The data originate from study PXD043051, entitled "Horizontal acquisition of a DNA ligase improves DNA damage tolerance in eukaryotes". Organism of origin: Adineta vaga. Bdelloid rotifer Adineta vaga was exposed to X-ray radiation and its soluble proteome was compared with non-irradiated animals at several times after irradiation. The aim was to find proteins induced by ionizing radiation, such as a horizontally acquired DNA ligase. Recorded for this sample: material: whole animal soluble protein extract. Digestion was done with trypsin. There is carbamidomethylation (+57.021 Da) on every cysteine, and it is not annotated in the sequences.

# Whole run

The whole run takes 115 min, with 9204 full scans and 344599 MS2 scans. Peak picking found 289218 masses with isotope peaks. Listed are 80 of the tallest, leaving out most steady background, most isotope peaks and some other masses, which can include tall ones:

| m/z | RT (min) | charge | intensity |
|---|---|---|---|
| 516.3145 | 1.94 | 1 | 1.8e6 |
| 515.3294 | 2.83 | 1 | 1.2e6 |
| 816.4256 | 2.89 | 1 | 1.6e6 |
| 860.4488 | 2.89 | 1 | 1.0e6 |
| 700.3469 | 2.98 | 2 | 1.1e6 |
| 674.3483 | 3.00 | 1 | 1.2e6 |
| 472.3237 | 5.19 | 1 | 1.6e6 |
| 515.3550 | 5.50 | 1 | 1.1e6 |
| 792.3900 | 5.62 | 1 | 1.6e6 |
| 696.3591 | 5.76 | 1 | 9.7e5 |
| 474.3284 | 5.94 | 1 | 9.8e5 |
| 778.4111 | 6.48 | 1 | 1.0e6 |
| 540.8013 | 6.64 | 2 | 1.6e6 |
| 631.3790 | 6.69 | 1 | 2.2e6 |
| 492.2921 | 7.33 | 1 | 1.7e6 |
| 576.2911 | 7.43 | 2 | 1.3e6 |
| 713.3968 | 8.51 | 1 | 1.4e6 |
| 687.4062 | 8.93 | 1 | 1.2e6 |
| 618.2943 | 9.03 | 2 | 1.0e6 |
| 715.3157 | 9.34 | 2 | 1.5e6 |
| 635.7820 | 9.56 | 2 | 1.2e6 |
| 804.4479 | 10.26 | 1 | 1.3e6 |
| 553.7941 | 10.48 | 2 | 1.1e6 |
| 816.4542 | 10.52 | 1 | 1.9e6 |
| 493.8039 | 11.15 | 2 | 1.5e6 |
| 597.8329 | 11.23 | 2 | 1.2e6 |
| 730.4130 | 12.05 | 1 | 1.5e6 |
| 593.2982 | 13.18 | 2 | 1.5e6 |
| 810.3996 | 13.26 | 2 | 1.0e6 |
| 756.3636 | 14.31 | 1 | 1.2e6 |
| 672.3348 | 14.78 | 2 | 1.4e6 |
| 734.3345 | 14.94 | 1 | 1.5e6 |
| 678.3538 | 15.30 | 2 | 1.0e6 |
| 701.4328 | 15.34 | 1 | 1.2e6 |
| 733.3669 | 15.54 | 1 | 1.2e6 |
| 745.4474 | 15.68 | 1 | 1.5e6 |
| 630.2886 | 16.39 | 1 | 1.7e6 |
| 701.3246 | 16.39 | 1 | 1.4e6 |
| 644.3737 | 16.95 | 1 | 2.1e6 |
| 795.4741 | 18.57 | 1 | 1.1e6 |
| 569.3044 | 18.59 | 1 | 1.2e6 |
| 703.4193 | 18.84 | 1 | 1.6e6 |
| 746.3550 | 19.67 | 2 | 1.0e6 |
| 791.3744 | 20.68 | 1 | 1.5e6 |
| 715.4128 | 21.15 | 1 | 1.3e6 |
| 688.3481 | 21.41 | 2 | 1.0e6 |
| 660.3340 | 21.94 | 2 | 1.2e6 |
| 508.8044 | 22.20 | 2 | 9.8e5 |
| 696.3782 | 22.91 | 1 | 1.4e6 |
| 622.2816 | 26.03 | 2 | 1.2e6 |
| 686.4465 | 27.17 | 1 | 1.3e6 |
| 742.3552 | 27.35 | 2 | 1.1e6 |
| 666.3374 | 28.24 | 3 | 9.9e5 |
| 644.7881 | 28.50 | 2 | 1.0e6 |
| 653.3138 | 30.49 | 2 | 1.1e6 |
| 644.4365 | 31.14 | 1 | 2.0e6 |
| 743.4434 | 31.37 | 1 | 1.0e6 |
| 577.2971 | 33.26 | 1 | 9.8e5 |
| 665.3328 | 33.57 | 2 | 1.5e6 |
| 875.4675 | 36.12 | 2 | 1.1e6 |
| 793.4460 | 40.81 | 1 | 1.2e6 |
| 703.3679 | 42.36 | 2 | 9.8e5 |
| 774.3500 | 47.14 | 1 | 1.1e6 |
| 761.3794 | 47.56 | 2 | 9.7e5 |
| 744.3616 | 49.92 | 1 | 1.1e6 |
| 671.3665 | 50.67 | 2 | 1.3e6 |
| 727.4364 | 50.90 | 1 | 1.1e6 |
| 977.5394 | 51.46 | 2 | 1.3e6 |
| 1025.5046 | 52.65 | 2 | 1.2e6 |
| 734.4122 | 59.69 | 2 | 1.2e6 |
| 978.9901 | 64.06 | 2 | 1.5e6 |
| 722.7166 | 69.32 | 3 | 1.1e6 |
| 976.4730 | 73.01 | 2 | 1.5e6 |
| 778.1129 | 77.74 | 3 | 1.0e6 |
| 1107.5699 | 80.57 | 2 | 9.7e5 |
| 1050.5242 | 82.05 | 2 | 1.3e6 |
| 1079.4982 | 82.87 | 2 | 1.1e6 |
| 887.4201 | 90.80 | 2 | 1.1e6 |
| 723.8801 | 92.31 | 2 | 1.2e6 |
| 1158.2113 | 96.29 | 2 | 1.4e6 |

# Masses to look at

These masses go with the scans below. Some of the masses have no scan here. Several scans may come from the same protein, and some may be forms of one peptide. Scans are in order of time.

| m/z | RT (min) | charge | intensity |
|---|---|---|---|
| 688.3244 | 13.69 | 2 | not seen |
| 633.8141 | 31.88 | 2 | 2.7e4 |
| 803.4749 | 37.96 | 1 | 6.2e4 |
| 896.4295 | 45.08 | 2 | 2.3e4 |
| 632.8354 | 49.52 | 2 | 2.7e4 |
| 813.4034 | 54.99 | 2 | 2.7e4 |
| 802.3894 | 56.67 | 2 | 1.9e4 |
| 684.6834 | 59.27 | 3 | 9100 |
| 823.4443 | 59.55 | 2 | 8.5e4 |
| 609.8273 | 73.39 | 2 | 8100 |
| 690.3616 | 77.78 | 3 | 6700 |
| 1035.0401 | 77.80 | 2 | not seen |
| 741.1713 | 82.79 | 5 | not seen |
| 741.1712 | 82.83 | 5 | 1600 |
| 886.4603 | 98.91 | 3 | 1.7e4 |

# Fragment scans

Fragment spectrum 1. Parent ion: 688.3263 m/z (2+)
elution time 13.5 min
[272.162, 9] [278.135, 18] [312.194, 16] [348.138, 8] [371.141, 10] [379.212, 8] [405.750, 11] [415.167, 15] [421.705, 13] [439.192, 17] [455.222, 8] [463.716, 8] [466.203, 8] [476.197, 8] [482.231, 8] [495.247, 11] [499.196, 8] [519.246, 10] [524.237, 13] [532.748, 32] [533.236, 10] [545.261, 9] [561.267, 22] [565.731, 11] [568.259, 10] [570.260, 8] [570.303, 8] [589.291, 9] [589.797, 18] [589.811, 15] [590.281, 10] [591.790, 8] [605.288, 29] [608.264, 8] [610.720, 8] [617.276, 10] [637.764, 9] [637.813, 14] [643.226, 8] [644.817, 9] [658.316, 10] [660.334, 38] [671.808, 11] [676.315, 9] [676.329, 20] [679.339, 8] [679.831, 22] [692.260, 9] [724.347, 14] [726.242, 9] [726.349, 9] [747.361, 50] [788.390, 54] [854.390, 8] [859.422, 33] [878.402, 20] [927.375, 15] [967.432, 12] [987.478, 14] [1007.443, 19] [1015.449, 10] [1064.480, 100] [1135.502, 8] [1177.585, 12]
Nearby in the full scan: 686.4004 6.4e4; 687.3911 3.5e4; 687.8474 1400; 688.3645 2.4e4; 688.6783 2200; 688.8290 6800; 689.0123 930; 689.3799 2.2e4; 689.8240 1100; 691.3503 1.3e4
Ions assigned: 561.267 [y4]; 660.334 [y5]; 788.390 [y6]; 859.422 [y7]; 987.478 [y8]; 421.705 [y7-NH3^2]; 371.141 [b3-H2O]; 499.196 [b4-H2O]; 927.375 [b8-NH3]
Proposed sequence: EMQQAQVEEQR
ID confidence: favoured
Alternative assignments: nothing close
Protein: TAFH domain-containing protein (EDS130_LOCUS12867, A0A814E4Q8, Adineta ricciae), if the peptide is right

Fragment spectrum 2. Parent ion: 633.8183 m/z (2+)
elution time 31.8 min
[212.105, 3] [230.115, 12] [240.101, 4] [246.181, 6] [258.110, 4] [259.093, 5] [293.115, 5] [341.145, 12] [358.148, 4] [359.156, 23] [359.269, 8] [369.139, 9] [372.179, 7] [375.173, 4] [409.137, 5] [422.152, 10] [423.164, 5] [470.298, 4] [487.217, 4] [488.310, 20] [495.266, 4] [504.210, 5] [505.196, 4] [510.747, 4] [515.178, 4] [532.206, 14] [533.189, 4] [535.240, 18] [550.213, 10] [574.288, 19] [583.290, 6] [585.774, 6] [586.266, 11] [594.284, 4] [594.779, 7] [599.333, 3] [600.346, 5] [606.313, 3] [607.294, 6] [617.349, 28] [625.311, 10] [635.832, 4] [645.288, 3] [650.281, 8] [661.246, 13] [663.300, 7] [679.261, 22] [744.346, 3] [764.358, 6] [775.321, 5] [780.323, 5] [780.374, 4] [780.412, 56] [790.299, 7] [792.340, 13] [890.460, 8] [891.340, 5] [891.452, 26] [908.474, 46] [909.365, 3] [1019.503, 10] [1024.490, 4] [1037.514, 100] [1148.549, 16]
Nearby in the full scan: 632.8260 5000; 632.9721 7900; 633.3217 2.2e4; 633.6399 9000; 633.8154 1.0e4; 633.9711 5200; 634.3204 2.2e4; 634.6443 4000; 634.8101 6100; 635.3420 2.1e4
Ions assigned: 246.181 [y2]; 359.269 [y3]; 488.310 [y4]; 617.349 [y5]; 780.412 [y6]; 908.474 [y7]; 1037.514 [y8]; 583.290 [y9^2]; 230.115 [b2]; 359.156 [b3]; 487.217 [b4]; 650.281 [b5]; 470.298 [y4-H2O]; 599.333 [y5-H2O]; 890.460 [y7-H2O]; 891.452 [y7-NH3]; 1019.503 [y8-H2O]; 510.747 [y8-NH3^2]; 1148.549 [y9-NH3]; 574.288 [y9-H2O^2]; 212.105 [b2-H2O]; 341.145 [b3-H2O]; 891.340 [b7-NH3]; 625.311 [parent-NH3^2]; 258.110 [internal QE]; 259.093 [internal EE]; 293.115 [internal YE]; 372.179 [internal EEL]; 535.240 [internal YEEL]; 550.213 [internal EQYE]
Proposed sequence: TQEQYEELVK
ID confidence: secure
Alternative assignments: nothing close
Protein: S1 motif domain-containing protein (JYZ213_LOCUS32921, A0A815EJ77, Adineta steineri)

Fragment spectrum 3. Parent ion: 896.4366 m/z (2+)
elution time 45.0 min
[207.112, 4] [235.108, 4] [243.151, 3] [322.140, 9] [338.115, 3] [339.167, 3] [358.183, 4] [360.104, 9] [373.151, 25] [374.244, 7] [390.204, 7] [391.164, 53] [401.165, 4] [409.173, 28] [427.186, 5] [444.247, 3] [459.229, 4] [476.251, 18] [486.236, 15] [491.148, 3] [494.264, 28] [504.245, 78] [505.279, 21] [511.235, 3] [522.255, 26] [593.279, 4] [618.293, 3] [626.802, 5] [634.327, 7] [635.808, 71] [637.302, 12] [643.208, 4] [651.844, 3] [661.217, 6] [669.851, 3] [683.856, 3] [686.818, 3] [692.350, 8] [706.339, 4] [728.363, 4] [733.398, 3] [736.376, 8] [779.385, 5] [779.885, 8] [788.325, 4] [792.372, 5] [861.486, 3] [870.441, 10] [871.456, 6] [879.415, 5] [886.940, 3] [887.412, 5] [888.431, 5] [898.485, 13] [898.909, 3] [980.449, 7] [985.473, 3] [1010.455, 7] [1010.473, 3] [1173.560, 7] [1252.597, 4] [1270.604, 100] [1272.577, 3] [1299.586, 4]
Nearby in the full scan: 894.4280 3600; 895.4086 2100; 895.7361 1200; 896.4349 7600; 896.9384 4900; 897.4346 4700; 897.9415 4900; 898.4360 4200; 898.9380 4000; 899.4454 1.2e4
Ions assigned: no assignments
Proposed sequence: unidentified

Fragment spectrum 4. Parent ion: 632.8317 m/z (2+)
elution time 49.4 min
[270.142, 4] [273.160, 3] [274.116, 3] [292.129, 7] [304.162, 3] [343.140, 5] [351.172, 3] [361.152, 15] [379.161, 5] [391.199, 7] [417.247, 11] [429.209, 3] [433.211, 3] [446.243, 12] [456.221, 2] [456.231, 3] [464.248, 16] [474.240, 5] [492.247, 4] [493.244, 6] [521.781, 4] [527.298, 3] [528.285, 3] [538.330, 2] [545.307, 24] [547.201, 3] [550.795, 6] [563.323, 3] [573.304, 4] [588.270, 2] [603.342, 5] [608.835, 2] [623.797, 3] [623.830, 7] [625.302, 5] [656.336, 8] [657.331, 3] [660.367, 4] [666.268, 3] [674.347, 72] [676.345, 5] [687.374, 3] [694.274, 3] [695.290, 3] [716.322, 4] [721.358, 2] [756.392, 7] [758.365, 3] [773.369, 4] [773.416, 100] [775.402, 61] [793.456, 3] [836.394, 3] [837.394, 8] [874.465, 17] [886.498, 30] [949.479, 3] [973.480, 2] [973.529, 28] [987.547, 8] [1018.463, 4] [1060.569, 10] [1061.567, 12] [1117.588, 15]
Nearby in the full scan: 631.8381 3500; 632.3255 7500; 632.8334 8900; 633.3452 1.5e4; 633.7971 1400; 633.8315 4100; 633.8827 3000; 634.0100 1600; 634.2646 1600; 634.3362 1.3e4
Ions assigned: 304.162 [y2]; 417.247 [y3]; 545.307 [y4]; 674.347 [y5]; 773.416 [y6]; 886.498 [y7]; 973.529 [y8]; 1060.569 [y9]; 1117.588 [y10]; 292.129 [b3]; 379.161 [b4]; 492.247 [b5]; 527.298 [y4-H2O]; 528.285 [y4-NH3]; 656.336 [y5-H2O]; 657.331 [y5-NH3]; 756.392 [y6-NH3]; 521.781 [y9-H2O^2]; 274.116 [b3-H2O]; 361.152 [b4-H2O]; 474.240 [b5-H2O]; 573.304 [b6-H2O]; 464.248 [a5]; 623.830 [parent-H2O^2]; 1061.567 [y9 M+1]
Proposed sequence: FGSSIVEQIER
ID confidence: secure
Alternative assignments: nothing close
Protein: Transcription factor 25-like protein (EDS130_LOCUS16476, A0A814J3X5, Adineta ricciae)

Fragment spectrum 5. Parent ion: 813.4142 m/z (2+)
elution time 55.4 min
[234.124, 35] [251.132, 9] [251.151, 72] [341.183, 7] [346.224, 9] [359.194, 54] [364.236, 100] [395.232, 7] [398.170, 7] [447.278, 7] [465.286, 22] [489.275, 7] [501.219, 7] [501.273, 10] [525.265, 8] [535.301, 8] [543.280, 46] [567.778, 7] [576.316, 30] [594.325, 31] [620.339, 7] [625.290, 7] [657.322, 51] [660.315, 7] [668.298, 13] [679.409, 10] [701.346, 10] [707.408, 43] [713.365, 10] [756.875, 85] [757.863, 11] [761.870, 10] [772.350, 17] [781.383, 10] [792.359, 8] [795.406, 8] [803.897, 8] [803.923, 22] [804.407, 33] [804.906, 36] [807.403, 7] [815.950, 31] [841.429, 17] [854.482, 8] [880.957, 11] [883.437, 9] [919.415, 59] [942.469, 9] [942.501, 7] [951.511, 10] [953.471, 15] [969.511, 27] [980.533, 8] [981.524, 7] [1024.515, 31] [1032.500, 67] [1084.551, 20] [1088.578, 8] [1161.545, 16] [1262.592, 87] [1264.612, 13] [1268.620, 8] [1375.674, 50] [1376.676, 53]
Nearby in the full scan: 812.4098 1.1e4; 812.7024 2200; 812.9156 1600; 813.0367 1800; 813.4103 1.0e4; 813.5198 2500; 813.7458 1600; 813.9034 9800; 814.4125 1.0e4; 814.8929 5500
Ions assigned: 359.194 [y3]; 543.280 [y5]; 657.322 [y6]; 772.350 [y7]; 919.415 [y8]; 1032.500 [y9]; 1161.545 [y10]; 1262.592 [y11]; 1375.674 [y12]; 756.875 [y13^2]; 251.151 [b2]; 364.236 [b3]; 465.286 [b4]; 594.325 [b5]; 707.408 [b6]; 854.482 [b7]; 969.511 [b8]; 341.183 [y3-H2O]; 525.265 [y5-H2O]; 346.224 [b3-H2O]; 447.278 [b4-H2O]; 576.316 [b5-H2O]; 804.407 [parent-H2O^2]; 804.906 [parent-NH3^2]; 1376.676 [y12 M+1]
Proposed sequence: IHITELFDNPSPDK
ID confidence: secure
Alternative assignments: nothing close
Protein: S1 motif domain-containing protein (JYZ213_LOCUS32921, A0A815EJ77, Adineta steineri)

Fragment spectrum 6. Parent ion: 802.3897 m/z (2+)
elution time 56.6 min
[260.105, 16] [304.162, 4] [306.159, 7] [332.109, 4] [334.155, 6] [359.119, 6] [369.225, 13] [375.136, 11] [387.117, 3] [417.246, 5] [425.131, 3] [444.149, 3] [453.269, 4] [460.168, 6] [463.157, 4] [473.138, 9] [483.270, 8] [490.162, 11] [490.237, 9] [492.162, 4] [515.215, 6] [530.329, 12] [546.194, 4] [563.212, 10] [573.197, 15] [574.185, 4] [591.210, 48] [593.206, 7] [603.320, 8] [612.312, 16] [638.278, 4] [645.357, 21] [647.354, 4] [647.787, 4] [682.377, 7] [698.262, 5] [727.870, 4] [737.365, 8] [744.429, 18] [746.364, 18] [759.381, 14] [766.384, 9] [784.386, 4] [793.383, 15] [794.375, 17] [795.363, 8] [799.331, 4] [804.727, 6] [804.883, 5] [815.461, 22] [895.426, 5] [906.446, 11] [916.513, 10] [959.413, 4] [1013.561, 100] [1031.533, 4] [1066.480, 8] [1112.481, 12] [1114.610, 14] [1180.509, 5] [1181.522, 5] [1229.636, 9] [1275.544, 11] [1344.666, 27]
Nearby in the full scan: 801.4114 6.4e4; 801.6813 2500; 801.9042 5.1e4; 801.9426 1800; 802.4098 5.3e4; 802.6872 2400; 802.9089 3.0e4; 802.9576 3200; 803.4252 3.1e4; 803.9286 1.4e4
Ions assigned: 304.162 [y2]; 417.246 [y3]; 530.329 [y4]; 645.357 [y5]; 744.429 [y6]; 815.461 [y7]; 916.513 [y8]; 1013.561 [y9]; 1114.610 [y10]; 1229.636 [y11]; 1344.666 [y12]; 260.105 [b2]; 375.136 [b3]; 490.162 [b4]; 591.210 [b5]; 959.413 [b9]; 727.870 [y13-H2O^2]; 473.138 [b4-NH3]; 573.197 [b5-H2O]; 574.185 [b5-NH3]; 563.212 [a5]; 793.383 [parent-H2O^2]; 332.109 [internal DDT]; 359.119 [internal QDD]; 460.168 [internal QDDT]
Proposed sequence: MQDDTPTAVDLIER
ID confidence: secure
Alternative assignments: nothing close
Protein: Transcription factor 25-like protein (EDS130_LOCUS16476, A0A814J3X5, Adineta ricciae)

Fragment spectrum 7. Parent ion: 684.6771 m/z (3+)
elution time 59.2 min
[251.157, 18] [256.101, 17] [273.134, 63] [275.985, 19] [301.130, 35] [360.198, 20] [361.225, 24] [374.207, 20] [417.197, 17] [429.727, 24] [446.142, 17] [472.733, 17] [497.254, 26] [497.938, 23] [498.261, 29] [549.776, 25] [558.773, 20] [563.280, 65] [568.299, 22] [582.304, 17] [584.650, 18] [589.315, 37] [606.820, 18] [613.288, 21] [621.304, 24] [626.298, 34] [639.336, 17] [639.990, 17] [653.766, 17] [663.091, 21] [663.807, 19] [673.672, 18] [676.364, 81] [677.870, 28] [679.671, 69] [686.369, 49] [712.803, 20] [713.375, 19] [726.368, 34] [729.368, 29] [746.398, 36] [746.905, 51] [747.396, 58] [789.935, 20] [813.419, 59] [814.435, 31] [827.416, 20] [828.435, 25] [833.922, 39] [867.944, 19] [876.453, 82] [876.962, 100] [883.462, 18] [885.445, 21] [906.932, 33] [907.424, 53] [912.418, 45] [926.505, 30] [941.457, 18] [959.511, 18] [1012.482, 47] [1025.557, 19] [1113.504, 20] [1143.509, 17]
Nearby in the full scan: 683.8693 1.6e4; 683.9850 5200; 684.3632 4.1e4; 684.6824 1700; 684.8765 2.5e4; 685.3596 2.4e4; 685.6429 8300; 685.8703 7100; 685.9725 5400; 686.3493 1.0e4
Ions assigned: 563.280 [y5]; 676.364 [y6]; 813.419 [y7]; 926.505 [y8]; 677.870 [y12^2]; 746.398 [y13^2]; 876.453 [y15^2]; 301.130 [b2]; 867.944 [y15-NH3^2]; 273.134 [a2]; 626.298 [internal PYHID]; 746.905 [y13^2 M+1]; 876.962 [y15^2 M+1]
Proposed sequence: HYPYHIDSLIHLSDVSR
ID confidence: probable
Alternative assignments: nothing close
Protein: Transcription factor 25-like protein (EDS130_LOCUS16476, A0A814J3X5, Adineta ricciae)

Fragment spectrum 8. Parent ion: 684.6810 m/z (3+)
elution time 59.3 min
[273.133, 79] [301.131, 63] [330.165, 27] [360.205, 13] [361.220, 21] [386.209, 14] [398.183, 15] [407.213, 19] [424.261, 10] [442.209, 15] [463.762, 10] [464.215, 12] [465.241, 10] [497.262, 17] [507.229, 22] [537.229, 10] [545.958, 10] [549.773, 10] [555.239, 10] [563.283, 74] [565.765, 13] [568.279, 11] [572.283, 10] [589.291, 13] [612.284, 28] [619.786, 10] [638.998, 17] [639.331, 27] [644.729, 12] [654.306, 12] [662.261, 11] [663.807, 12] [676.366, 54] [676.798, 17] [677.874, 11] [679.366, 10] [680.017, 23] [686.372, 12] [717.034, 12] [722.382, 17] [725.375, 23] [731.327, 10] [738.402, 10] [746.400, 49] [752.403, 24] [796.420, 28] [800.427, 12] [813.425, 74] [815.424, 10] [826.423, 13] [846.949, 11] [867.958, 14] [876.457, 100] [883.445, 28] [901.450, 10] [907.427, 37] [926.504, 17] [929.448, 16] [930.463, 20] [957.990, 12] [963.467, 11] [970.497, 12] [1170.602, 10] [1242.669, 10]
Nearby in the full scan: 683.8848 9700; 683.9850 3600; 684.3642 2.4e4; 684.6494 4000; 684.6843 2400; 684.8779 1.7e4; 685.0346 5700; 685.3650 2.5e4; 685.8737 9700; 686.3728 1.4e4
The same precursor as scan 7 and at about the same time. Shared peaks include scan 7's b2, y5, y6, y7, y8, y12^2, y13^2 and y15^2.
Ions assigned: 361.220 [y3]; 563.283 [y5]; 676.366 [y6]; 813.425 [y7]; 407.213 [y7^2]; 926.504 [y8]; 463.762 [y8^2]; 677.874 [y12^2]; 746.400 [y13^2]; 876.457 [y15^2]; 957.990 [y16^2]; 638.998 [y16^3]; 301.131 [b2]; 398.183 [b3]; 507.229 [b8^2]; 867.958 [y15-NH3^2]; 930.463 [b16-H2O^2]; 273.133 [a2]; 639.331 [y16^3 M+1]
Proposed sequence: HYPYHIDSLIHLSDVSR
ID confidence: secure
Alternative assignments: nothing close
Protein: Transcription factor 25-like protein (EDS130_LOCUS16476, A0A814J3X5, Adineta ricciae)

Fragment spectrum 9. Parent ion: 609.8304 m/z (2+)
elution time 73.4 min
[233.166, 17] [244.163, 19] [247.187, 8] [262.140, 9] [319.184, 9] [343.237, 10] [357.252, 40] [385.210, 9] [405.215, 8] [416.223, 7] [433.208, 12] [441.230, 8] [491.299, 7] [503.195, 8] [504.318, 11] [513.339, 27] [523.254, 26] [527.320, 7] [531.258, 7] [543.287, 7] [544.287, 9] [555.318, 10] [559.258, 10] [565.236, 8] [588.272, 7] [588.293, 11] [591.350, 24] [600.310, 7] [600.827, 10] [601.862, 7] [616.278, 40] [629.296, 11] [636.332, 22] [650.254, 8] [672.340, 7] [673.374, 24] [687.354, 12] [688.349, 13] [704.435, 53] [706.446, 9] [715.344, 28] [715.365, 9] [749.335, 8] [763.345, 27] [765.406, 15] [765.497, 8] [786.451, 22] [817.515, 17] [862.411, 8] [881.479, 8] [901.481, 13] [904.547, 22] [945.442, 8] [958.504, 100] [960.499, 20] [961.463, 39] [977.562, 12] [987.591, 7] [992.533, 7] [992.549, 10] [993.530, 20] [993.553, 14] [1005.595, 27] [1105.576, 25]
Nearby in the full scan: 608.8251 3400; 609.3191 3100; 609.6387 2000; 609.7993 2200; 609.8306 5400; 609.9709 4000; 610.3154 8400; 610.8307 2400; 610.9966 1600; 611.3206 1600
Ions assigned: 244.163 [y2]; 343.237 [y3]; 513.339 [y5]; 673.374 [y6]; 786.451 [y7]; 901.481 [y8]; 958.504 [y9]; 1105.576 [y10]; 433.208 [b4]; 763.345 [b7]; 385.210 [y7-NH3^2]; 544.287 [y10-H2O^2]; 233.166 [a2]; 405.215 [a4]; 600.827 [parent-H2O^2]
Proposed sequence: LFGDLCGLVPK
ID confidence: secure
Alternative assignments: nothing close
Protein: S1 motif domain-containing protein (JYZ213_LOCUS32921, A0A815EJ77, Adineta steineri)

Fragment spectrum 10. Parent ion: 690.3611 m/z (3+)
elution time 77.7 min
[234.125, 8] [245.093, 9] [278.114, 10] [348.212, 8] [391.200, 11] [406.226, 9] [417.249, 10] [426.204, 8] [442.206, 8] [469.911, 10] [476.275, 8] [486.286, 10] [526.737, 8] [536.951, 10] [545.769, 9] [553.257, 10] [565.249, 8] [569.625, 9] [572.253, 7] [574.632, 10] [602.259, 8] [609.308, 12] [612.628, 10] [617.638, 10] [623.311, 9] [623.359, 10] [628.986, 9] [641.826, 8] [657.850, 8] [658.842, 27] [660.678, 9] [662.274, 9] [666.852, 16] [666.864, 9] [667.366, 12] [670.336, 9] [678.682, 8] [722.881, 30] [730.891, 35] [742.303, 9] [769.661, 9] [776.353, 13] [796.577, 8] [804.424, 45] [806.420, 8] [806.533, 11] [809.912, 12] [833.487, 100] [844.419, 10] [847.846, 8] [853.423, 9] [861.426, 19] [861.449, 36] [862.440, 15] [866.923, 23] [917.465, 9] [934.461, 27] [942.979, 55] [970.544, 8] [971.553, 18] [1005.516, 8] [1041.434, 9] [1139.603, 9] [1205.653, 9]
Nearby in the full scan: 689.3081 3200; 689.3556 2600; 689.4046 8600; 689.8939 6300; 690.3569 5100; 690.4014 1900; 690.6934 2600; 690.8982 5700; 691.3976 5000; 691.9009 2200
Ions assigned: 476.275 [y4]; 623.359 [y5]; 833.487 [y7]; 417.249 [y7^2]; 970.544 [y8]; 666.852 [y11^2]; 730.891 [y12^2]; 804.424 [y13^2]; 861.449 [y14^2]; 574.632 [y14^3]; 942.979 [y15^2]; 628.986 [y15^3]; 609.308 [b5]; 657.850 [y11-H2O^2]; 934.461 [y15-NH3^2]; 278.114 [internal YN]; 391.200 [internal LYN]
Proposed sequence: ALYNFQQSFHPLFSITR
ID confidence: secure
Alternative assignments: nothing close
Protein: Transcription factor 25-like protein (EDS130_LOCUS16476, A0A814J3X5, Adineta ricciae)

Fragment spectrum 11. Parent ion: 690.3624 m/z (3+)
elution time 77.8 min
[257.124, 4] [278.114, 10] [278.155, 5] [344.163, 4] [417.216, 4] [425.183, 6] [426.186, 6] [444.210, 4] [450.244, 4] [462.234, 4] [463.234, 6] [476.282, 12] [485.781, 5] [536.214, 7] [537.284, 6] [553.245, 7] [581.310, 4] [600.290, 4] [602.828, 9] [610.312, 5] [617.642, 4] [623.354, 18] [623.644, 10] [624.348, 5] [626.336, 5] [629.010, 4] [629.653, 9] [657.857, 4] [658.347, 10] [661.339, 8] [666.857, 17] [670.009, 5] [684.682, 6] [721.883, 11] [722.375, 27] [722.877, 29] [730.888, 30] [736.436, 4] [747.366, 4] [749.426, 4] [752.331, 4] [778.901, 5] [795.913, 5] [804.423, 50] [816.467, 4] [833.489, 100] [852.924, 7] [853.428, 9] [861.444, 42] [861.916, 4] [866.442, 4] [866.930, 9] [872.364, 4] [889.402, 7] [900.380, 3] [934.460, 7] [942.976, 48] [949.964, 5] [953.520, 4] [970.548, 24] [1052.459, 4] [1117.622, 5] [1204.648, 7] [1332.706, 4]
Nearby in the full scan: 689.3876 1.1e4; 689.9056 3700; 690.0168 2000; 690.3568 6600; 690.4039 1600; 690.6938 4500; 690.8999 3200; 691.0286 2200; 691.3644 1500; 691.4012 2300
The same precursor as scan 10 and at about the same time. Recurring here: that scan's y5, y7, y8, y11^2, y12^2, y13^2, y14^2 and y15^2.
Ions assigned: 476.282 [y4]; 623.354 [y5]; 736.436 [y6]; 833.489 [y7]; 970.548 [y8]; 485.781 [y8^2]; 1117.622 [y9]; 1204.648 [y10]; 602.828 [y10^2]; 1332.706 [y11]; 666.857 [y11^2]; 730.888 [y12^2]; 804.423 [y13^2]; 861.444 [y14^2]; 942.976 [y15^2]; 462.234 [b4]; 816.467 [y7-NH3]; 953.520 [y8-NH3]; 657.857 [y11-H2O^2]; 658.347 [y11-NH3^2]; 721.883 [y12-H2O^2]; 722.375 [y12-NH3^2]; 795.913 [y13-NH3^2]; 852.924 [y14-NH3^2]; 684.682 [parent-NH3^3]; 257.124 [internal QQ]; 278.114 [internal YN]; 425.183 [internal YNF]; 553.245 [internal YNFQ]; 722.877 [y12-NH3^2 M+1]; 853.428 [y14-NH3^2 M+1]
Proposed sequence: ALYNFQQSFHPLFSITR
ID confidence: secure
Alternative assignments: nothing close
Protein: Transcription factor 25-like protein (EDS130_LOCUS16476, A0A814J3X5, Adineta ricciae)

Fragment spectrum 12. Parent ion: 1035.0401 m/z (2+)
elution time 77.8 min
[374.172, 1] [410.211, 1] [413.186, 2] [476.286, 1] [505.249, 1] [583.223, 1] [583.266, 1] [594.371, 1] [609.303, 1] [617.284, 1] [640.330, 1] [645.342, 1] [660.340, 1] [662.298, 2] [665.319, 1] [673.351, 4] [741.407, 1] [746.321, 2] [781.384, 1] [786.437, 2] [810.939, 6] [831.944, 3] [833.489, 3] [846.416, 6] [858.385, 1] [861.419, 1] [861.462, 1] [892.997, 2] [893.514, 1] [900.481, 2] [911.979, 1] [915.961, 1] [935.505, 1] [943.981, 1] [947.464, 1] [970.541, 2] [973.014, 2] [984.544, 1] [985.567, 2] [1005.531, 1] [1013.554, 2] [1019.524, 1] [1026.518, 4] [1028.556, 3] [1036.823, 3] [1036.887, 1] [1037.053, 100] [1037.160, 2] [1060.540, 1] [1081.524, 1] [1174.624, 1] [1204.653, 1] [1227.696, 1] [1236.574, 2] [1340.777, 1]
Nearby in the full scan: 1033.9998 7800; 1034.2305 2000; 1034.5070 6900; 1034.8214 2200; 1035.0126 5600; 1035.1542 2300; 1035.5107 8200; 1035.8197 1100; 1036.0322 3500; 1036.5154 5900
Same neutral mass as scan 11, at another charge and at about the same time. Shared peaks include scan 11's y4, y7, y8 and y10.
Ions assigned: 476.286 [y4]; 833.489 [y7]; 970.541 [y8]; 1204.653 [y10]; 609.303 [b5]; 1236.574 [b10]; 1081.524 [b9-H2O]; 1026.518 [parent-NH3^2]
Proposed sequence: ALYNFQQSFHPLFSITR
ID confidence: probable
Alternative assignments: nothing close
Protein: Transcription factor 25-like protein (EDS130_LOCUS16476, A0A814J3X5, Adineta ricciae)

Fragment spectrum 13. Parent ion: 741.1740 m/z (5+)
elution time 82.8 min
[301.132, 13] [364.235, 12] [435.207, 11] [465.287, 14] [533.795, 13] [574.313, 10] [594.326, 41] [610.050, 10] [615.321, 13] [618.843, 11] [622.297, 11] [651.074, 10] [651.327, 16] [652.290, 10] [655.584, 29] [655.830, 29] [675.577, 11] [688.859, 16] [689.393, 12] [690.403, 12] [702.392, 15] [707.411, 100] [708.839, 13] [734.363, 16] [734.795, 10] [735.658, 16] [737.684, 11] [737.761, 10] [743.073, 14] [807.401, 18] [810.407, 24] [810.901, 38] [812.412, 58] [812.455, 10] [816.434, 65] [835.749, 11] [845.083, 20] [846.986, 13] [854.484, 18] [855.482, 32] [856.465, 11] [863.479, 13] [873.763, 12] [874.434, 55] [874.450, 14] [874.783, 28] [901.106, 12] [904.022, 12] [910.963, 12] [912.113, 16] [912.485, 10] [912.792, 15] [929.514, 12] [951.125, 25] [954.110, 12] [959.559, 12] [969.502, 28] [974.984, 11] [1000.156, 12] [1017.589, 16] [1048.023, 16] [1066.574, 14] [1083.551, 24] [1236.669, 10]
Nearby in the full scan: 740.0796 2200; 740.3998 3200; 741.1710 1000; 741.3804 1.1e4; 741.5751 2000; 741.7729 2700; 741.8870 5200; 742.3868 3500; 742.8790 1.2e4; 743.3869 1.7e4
Ions assigned: no assignments
Proposed sequence: unidentified

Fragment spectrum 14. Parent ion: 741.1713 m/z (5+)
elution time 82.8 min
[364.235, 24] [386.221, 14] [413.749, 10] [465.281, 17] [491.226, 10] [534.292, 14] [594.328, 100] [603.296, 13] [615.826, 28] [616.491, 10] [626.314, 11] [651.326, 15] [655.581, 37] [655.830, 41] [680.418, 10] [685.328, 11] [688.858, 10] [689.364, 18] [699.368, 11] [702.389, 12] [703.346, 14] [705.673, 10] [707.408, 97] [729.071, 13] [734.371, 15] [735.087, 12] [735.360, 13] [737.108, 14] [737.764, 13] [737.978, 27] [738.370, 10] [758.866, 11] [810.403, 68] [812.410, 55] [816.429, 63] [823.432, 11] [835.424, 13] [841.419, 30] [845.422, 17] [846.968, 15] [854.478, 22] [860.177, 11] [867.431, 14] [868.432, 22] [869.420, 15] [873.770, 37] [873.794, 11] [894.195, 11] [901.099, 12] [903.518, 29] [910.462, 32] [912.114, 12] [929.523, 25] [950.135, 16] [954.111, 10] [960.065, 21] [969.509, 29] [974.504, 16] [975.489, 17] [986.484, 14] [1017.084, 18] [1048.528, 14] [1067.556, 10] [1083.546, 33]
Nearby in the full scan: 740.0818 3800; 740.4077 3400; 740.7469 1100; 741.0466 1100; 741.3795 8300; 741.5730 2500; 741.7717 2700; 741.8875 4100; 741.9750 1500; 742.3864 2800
Ions assigned: no assignments
Proposed sequence: no peptide assigned

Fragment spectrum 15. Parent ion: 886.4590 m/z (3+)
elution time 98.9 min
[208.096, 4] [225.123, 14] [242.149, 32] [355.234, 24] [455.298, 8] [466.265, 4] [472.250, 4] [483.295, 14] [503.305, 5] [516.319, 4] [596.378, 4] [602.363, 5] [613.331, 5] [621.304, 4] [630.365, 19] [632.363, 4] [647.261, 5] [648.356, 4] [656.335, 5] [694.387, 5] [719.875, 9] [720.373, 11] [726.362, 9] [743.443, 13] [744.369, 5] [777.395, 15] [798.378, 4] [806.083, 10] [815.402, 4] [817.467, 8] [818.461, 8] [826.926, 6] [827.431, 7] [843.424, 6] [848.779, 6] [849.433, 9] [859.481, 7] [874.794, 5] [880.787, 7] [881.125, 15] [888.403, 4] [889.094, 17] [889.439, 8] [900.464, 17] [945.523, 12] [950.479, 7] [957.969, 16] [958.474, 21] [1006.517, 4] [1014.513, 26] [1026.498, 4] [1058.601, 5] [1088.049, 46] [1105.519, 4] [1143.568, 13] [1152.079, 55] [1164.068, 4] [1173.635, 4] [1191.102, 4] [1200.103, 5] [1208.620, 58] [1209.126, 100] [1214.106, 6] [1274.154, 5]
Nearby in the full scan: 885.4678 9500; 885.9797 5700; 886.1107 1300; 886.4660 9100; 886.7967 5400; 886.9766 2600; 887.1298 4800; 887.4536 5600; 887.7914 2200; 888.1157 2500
Ions assigned: 516.319 [y4]; 817.467 [y7]; 945.523 [y8]; 1058.601 [y9]; 1173.635 [y10]; 719.875 [y12^2]; 777.395 [y13^2]; 826.926 [y14^2]; 900.464 [y15^2]; 957.969 [y16^2]; 1014.513 [y17^2]; 1088.049 [y18^2]; 1152.079 [y19^2]; 1208.620 [y20^2]; 806.083 [y20^3]; 242.149 [b2]; 355.234 [b3]; 483.295 [b4]; 630.365 [b5]; 743.443 [b6]; 1143.568 [y19-NH3^2]; 1200.103 [y20-NH3^2]; 225.123 [b2-NH3]; 466.265 [b4-NH3]; 613.331 [b5-NH3]; 455.298 [a4]; 602.363 [a5]; 880.787 [parent-NH3^3]; 720.373 [y12^2 M+1]; 827.431 [y14^2 M+1]; 881.125 [parent-NH3^3 M+1]; 958.474 [y16^2 M+1]; 1209.126 [y20^2 M+1]
Proposed sequence: IQIQFLDFVDQHDLQGIMDILR
ID confidence: secure
Alternative assignments: nothing close
Protein: Transcription factor 25-like protein (EDS130_LOCUS16476, A0A814J3X5, Adineta ricciae)

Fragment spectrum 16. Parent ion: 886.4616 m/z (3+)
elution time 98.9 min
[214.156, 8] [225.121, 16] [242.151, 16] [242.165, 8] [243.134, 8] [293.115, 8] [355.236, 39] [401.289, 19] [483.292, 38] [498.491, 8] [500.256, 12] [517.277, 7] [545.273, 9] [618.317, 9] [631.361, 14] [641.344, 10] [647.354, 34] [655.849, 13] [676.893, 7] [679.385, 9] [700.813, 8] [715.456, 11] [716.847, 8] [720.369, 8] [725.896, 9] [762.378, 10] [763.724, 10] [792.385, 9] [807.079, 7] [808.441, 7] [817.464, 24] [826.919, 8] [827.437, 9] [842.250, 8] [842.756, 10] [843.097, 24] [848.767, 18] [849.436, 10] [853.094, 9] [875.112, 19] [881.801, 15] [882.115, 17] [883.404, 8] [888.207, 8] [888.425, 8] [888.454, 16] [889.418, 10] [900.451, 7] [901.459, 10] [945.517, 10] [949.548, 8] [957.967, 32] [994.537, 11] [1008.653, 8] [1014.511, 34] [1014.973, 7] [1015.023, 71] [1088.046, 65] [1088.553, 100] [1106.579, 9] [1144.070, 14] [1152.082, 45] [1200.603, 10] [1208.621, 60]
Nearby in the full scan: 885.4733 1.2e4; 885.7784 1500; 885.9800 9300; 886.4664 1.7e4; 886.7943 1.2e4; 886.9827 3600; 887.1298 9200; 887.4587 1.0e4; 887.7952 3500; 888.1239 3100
Same precursor as scan 15 and at about the same time. Recurring here: that scan's y8, y14^2, y15^2, y16^2, y17^2, y18^2, y19^2 and y20^2.
Ions assigned: 401.289 [y3]; 647.354 [y5]; 817.464 [y7]; 945.517 [y8]; 655.849 [y11^2]; 826.919 [y14^2]; 900.451 [y15^2]; 957.967 [y16^2]; 1014.511 [y17^2]; 1088.046 [y18^2]; 1152.082 [y19^2]; 1208.621 [y20^2]; 848.767 [y21^3]; 242.151 [b2]; 355.236 [b3]; 483.292 [b4]; 225.121 [b2-NH3]; 214.156 [a2]; 517.277 [internal QIQF]; 1088.553 [y18^2 M+1]
Proposed sequence: IQIQFLDFVDQHDLQGIMDILR
ID confidence: secure
Alternative assignments: nothing close
Protein: Transcription factor 25-like protein (EDS130_LOCUS16476, A0A814J3X5, Adineta ricciae)

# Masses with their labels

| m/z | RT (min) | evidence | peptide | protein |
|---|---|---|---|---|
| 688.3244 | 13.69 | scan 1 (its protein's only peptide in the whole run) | EMQQAQVEEQR (uncertain) | TAFH domain-containing protein (A0A814E4Q8), if the peptide is right (rests on one peptide) |
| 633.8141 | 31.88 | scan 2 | TQEQYEELVK | S1 motif domain-containing protein (A0A815EJ77) |
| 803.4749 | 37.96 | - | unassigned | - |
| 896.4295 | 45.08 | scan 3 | unassigned | - |
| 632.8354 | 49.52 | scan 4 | FGSSIVEQIER | Transcription factor 25-like protein (A0A814J3X5) |
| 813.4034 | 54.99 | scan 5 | IHITELFDNPSPDK | S1 motif domain-containing protein (A0A815EJ77) |
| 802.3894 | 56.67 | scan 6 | MQDDTPTAVDLIER | Transcription factor 25-like protein (A0A814J3X5) |
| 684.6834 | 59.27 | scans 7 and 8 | HYPYHIDSLIHLSDVSR | Transcription factor 25-like protein (A0A814J3X5) |
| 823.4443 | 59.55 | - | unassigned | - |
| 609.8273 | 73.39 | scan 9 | LFGDLCGLVPK | S1 motif domain-containing protein (A0A815EJ77) |
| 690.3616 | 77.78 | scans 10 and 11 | ALYNFQQSFHPLFSITR | Transcription factor 25-like protein (A0A814J3X5) |
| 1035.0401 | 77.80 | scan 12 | ALYNFQQSFHPLFSITR | Transcription factor 25-like protein (A0A814J3X5) |
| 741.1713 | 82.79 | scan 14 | unassigned | - |
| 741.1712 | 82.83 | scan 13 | unassigned | - |
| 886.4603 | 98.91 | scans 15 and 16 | IQIQFLDFVDQHDLQGIMDILR | Transcription factor 25-like protein (A0A814J3X5) |

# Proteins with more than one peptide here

- Scans 2, 5 and 9: 3 peptides of S1 motif domain-containing protein (JYZ213_LOCUS32921, A0A815EJ77, Adineta steineri). These scans cover residues 563-573, 1045-1058 and 1552-1561 of its 1836 residues.
- Scans 4, 6, 7, 8, 10, 11, 12, 15 and 16: 5 peptides of Transcription factor 25-like protein (EDS130_LOCUS16476, A0A814J3X5, Adineta ricciae). These scans cover residues 271-281 and 367-436 of its 794 residues.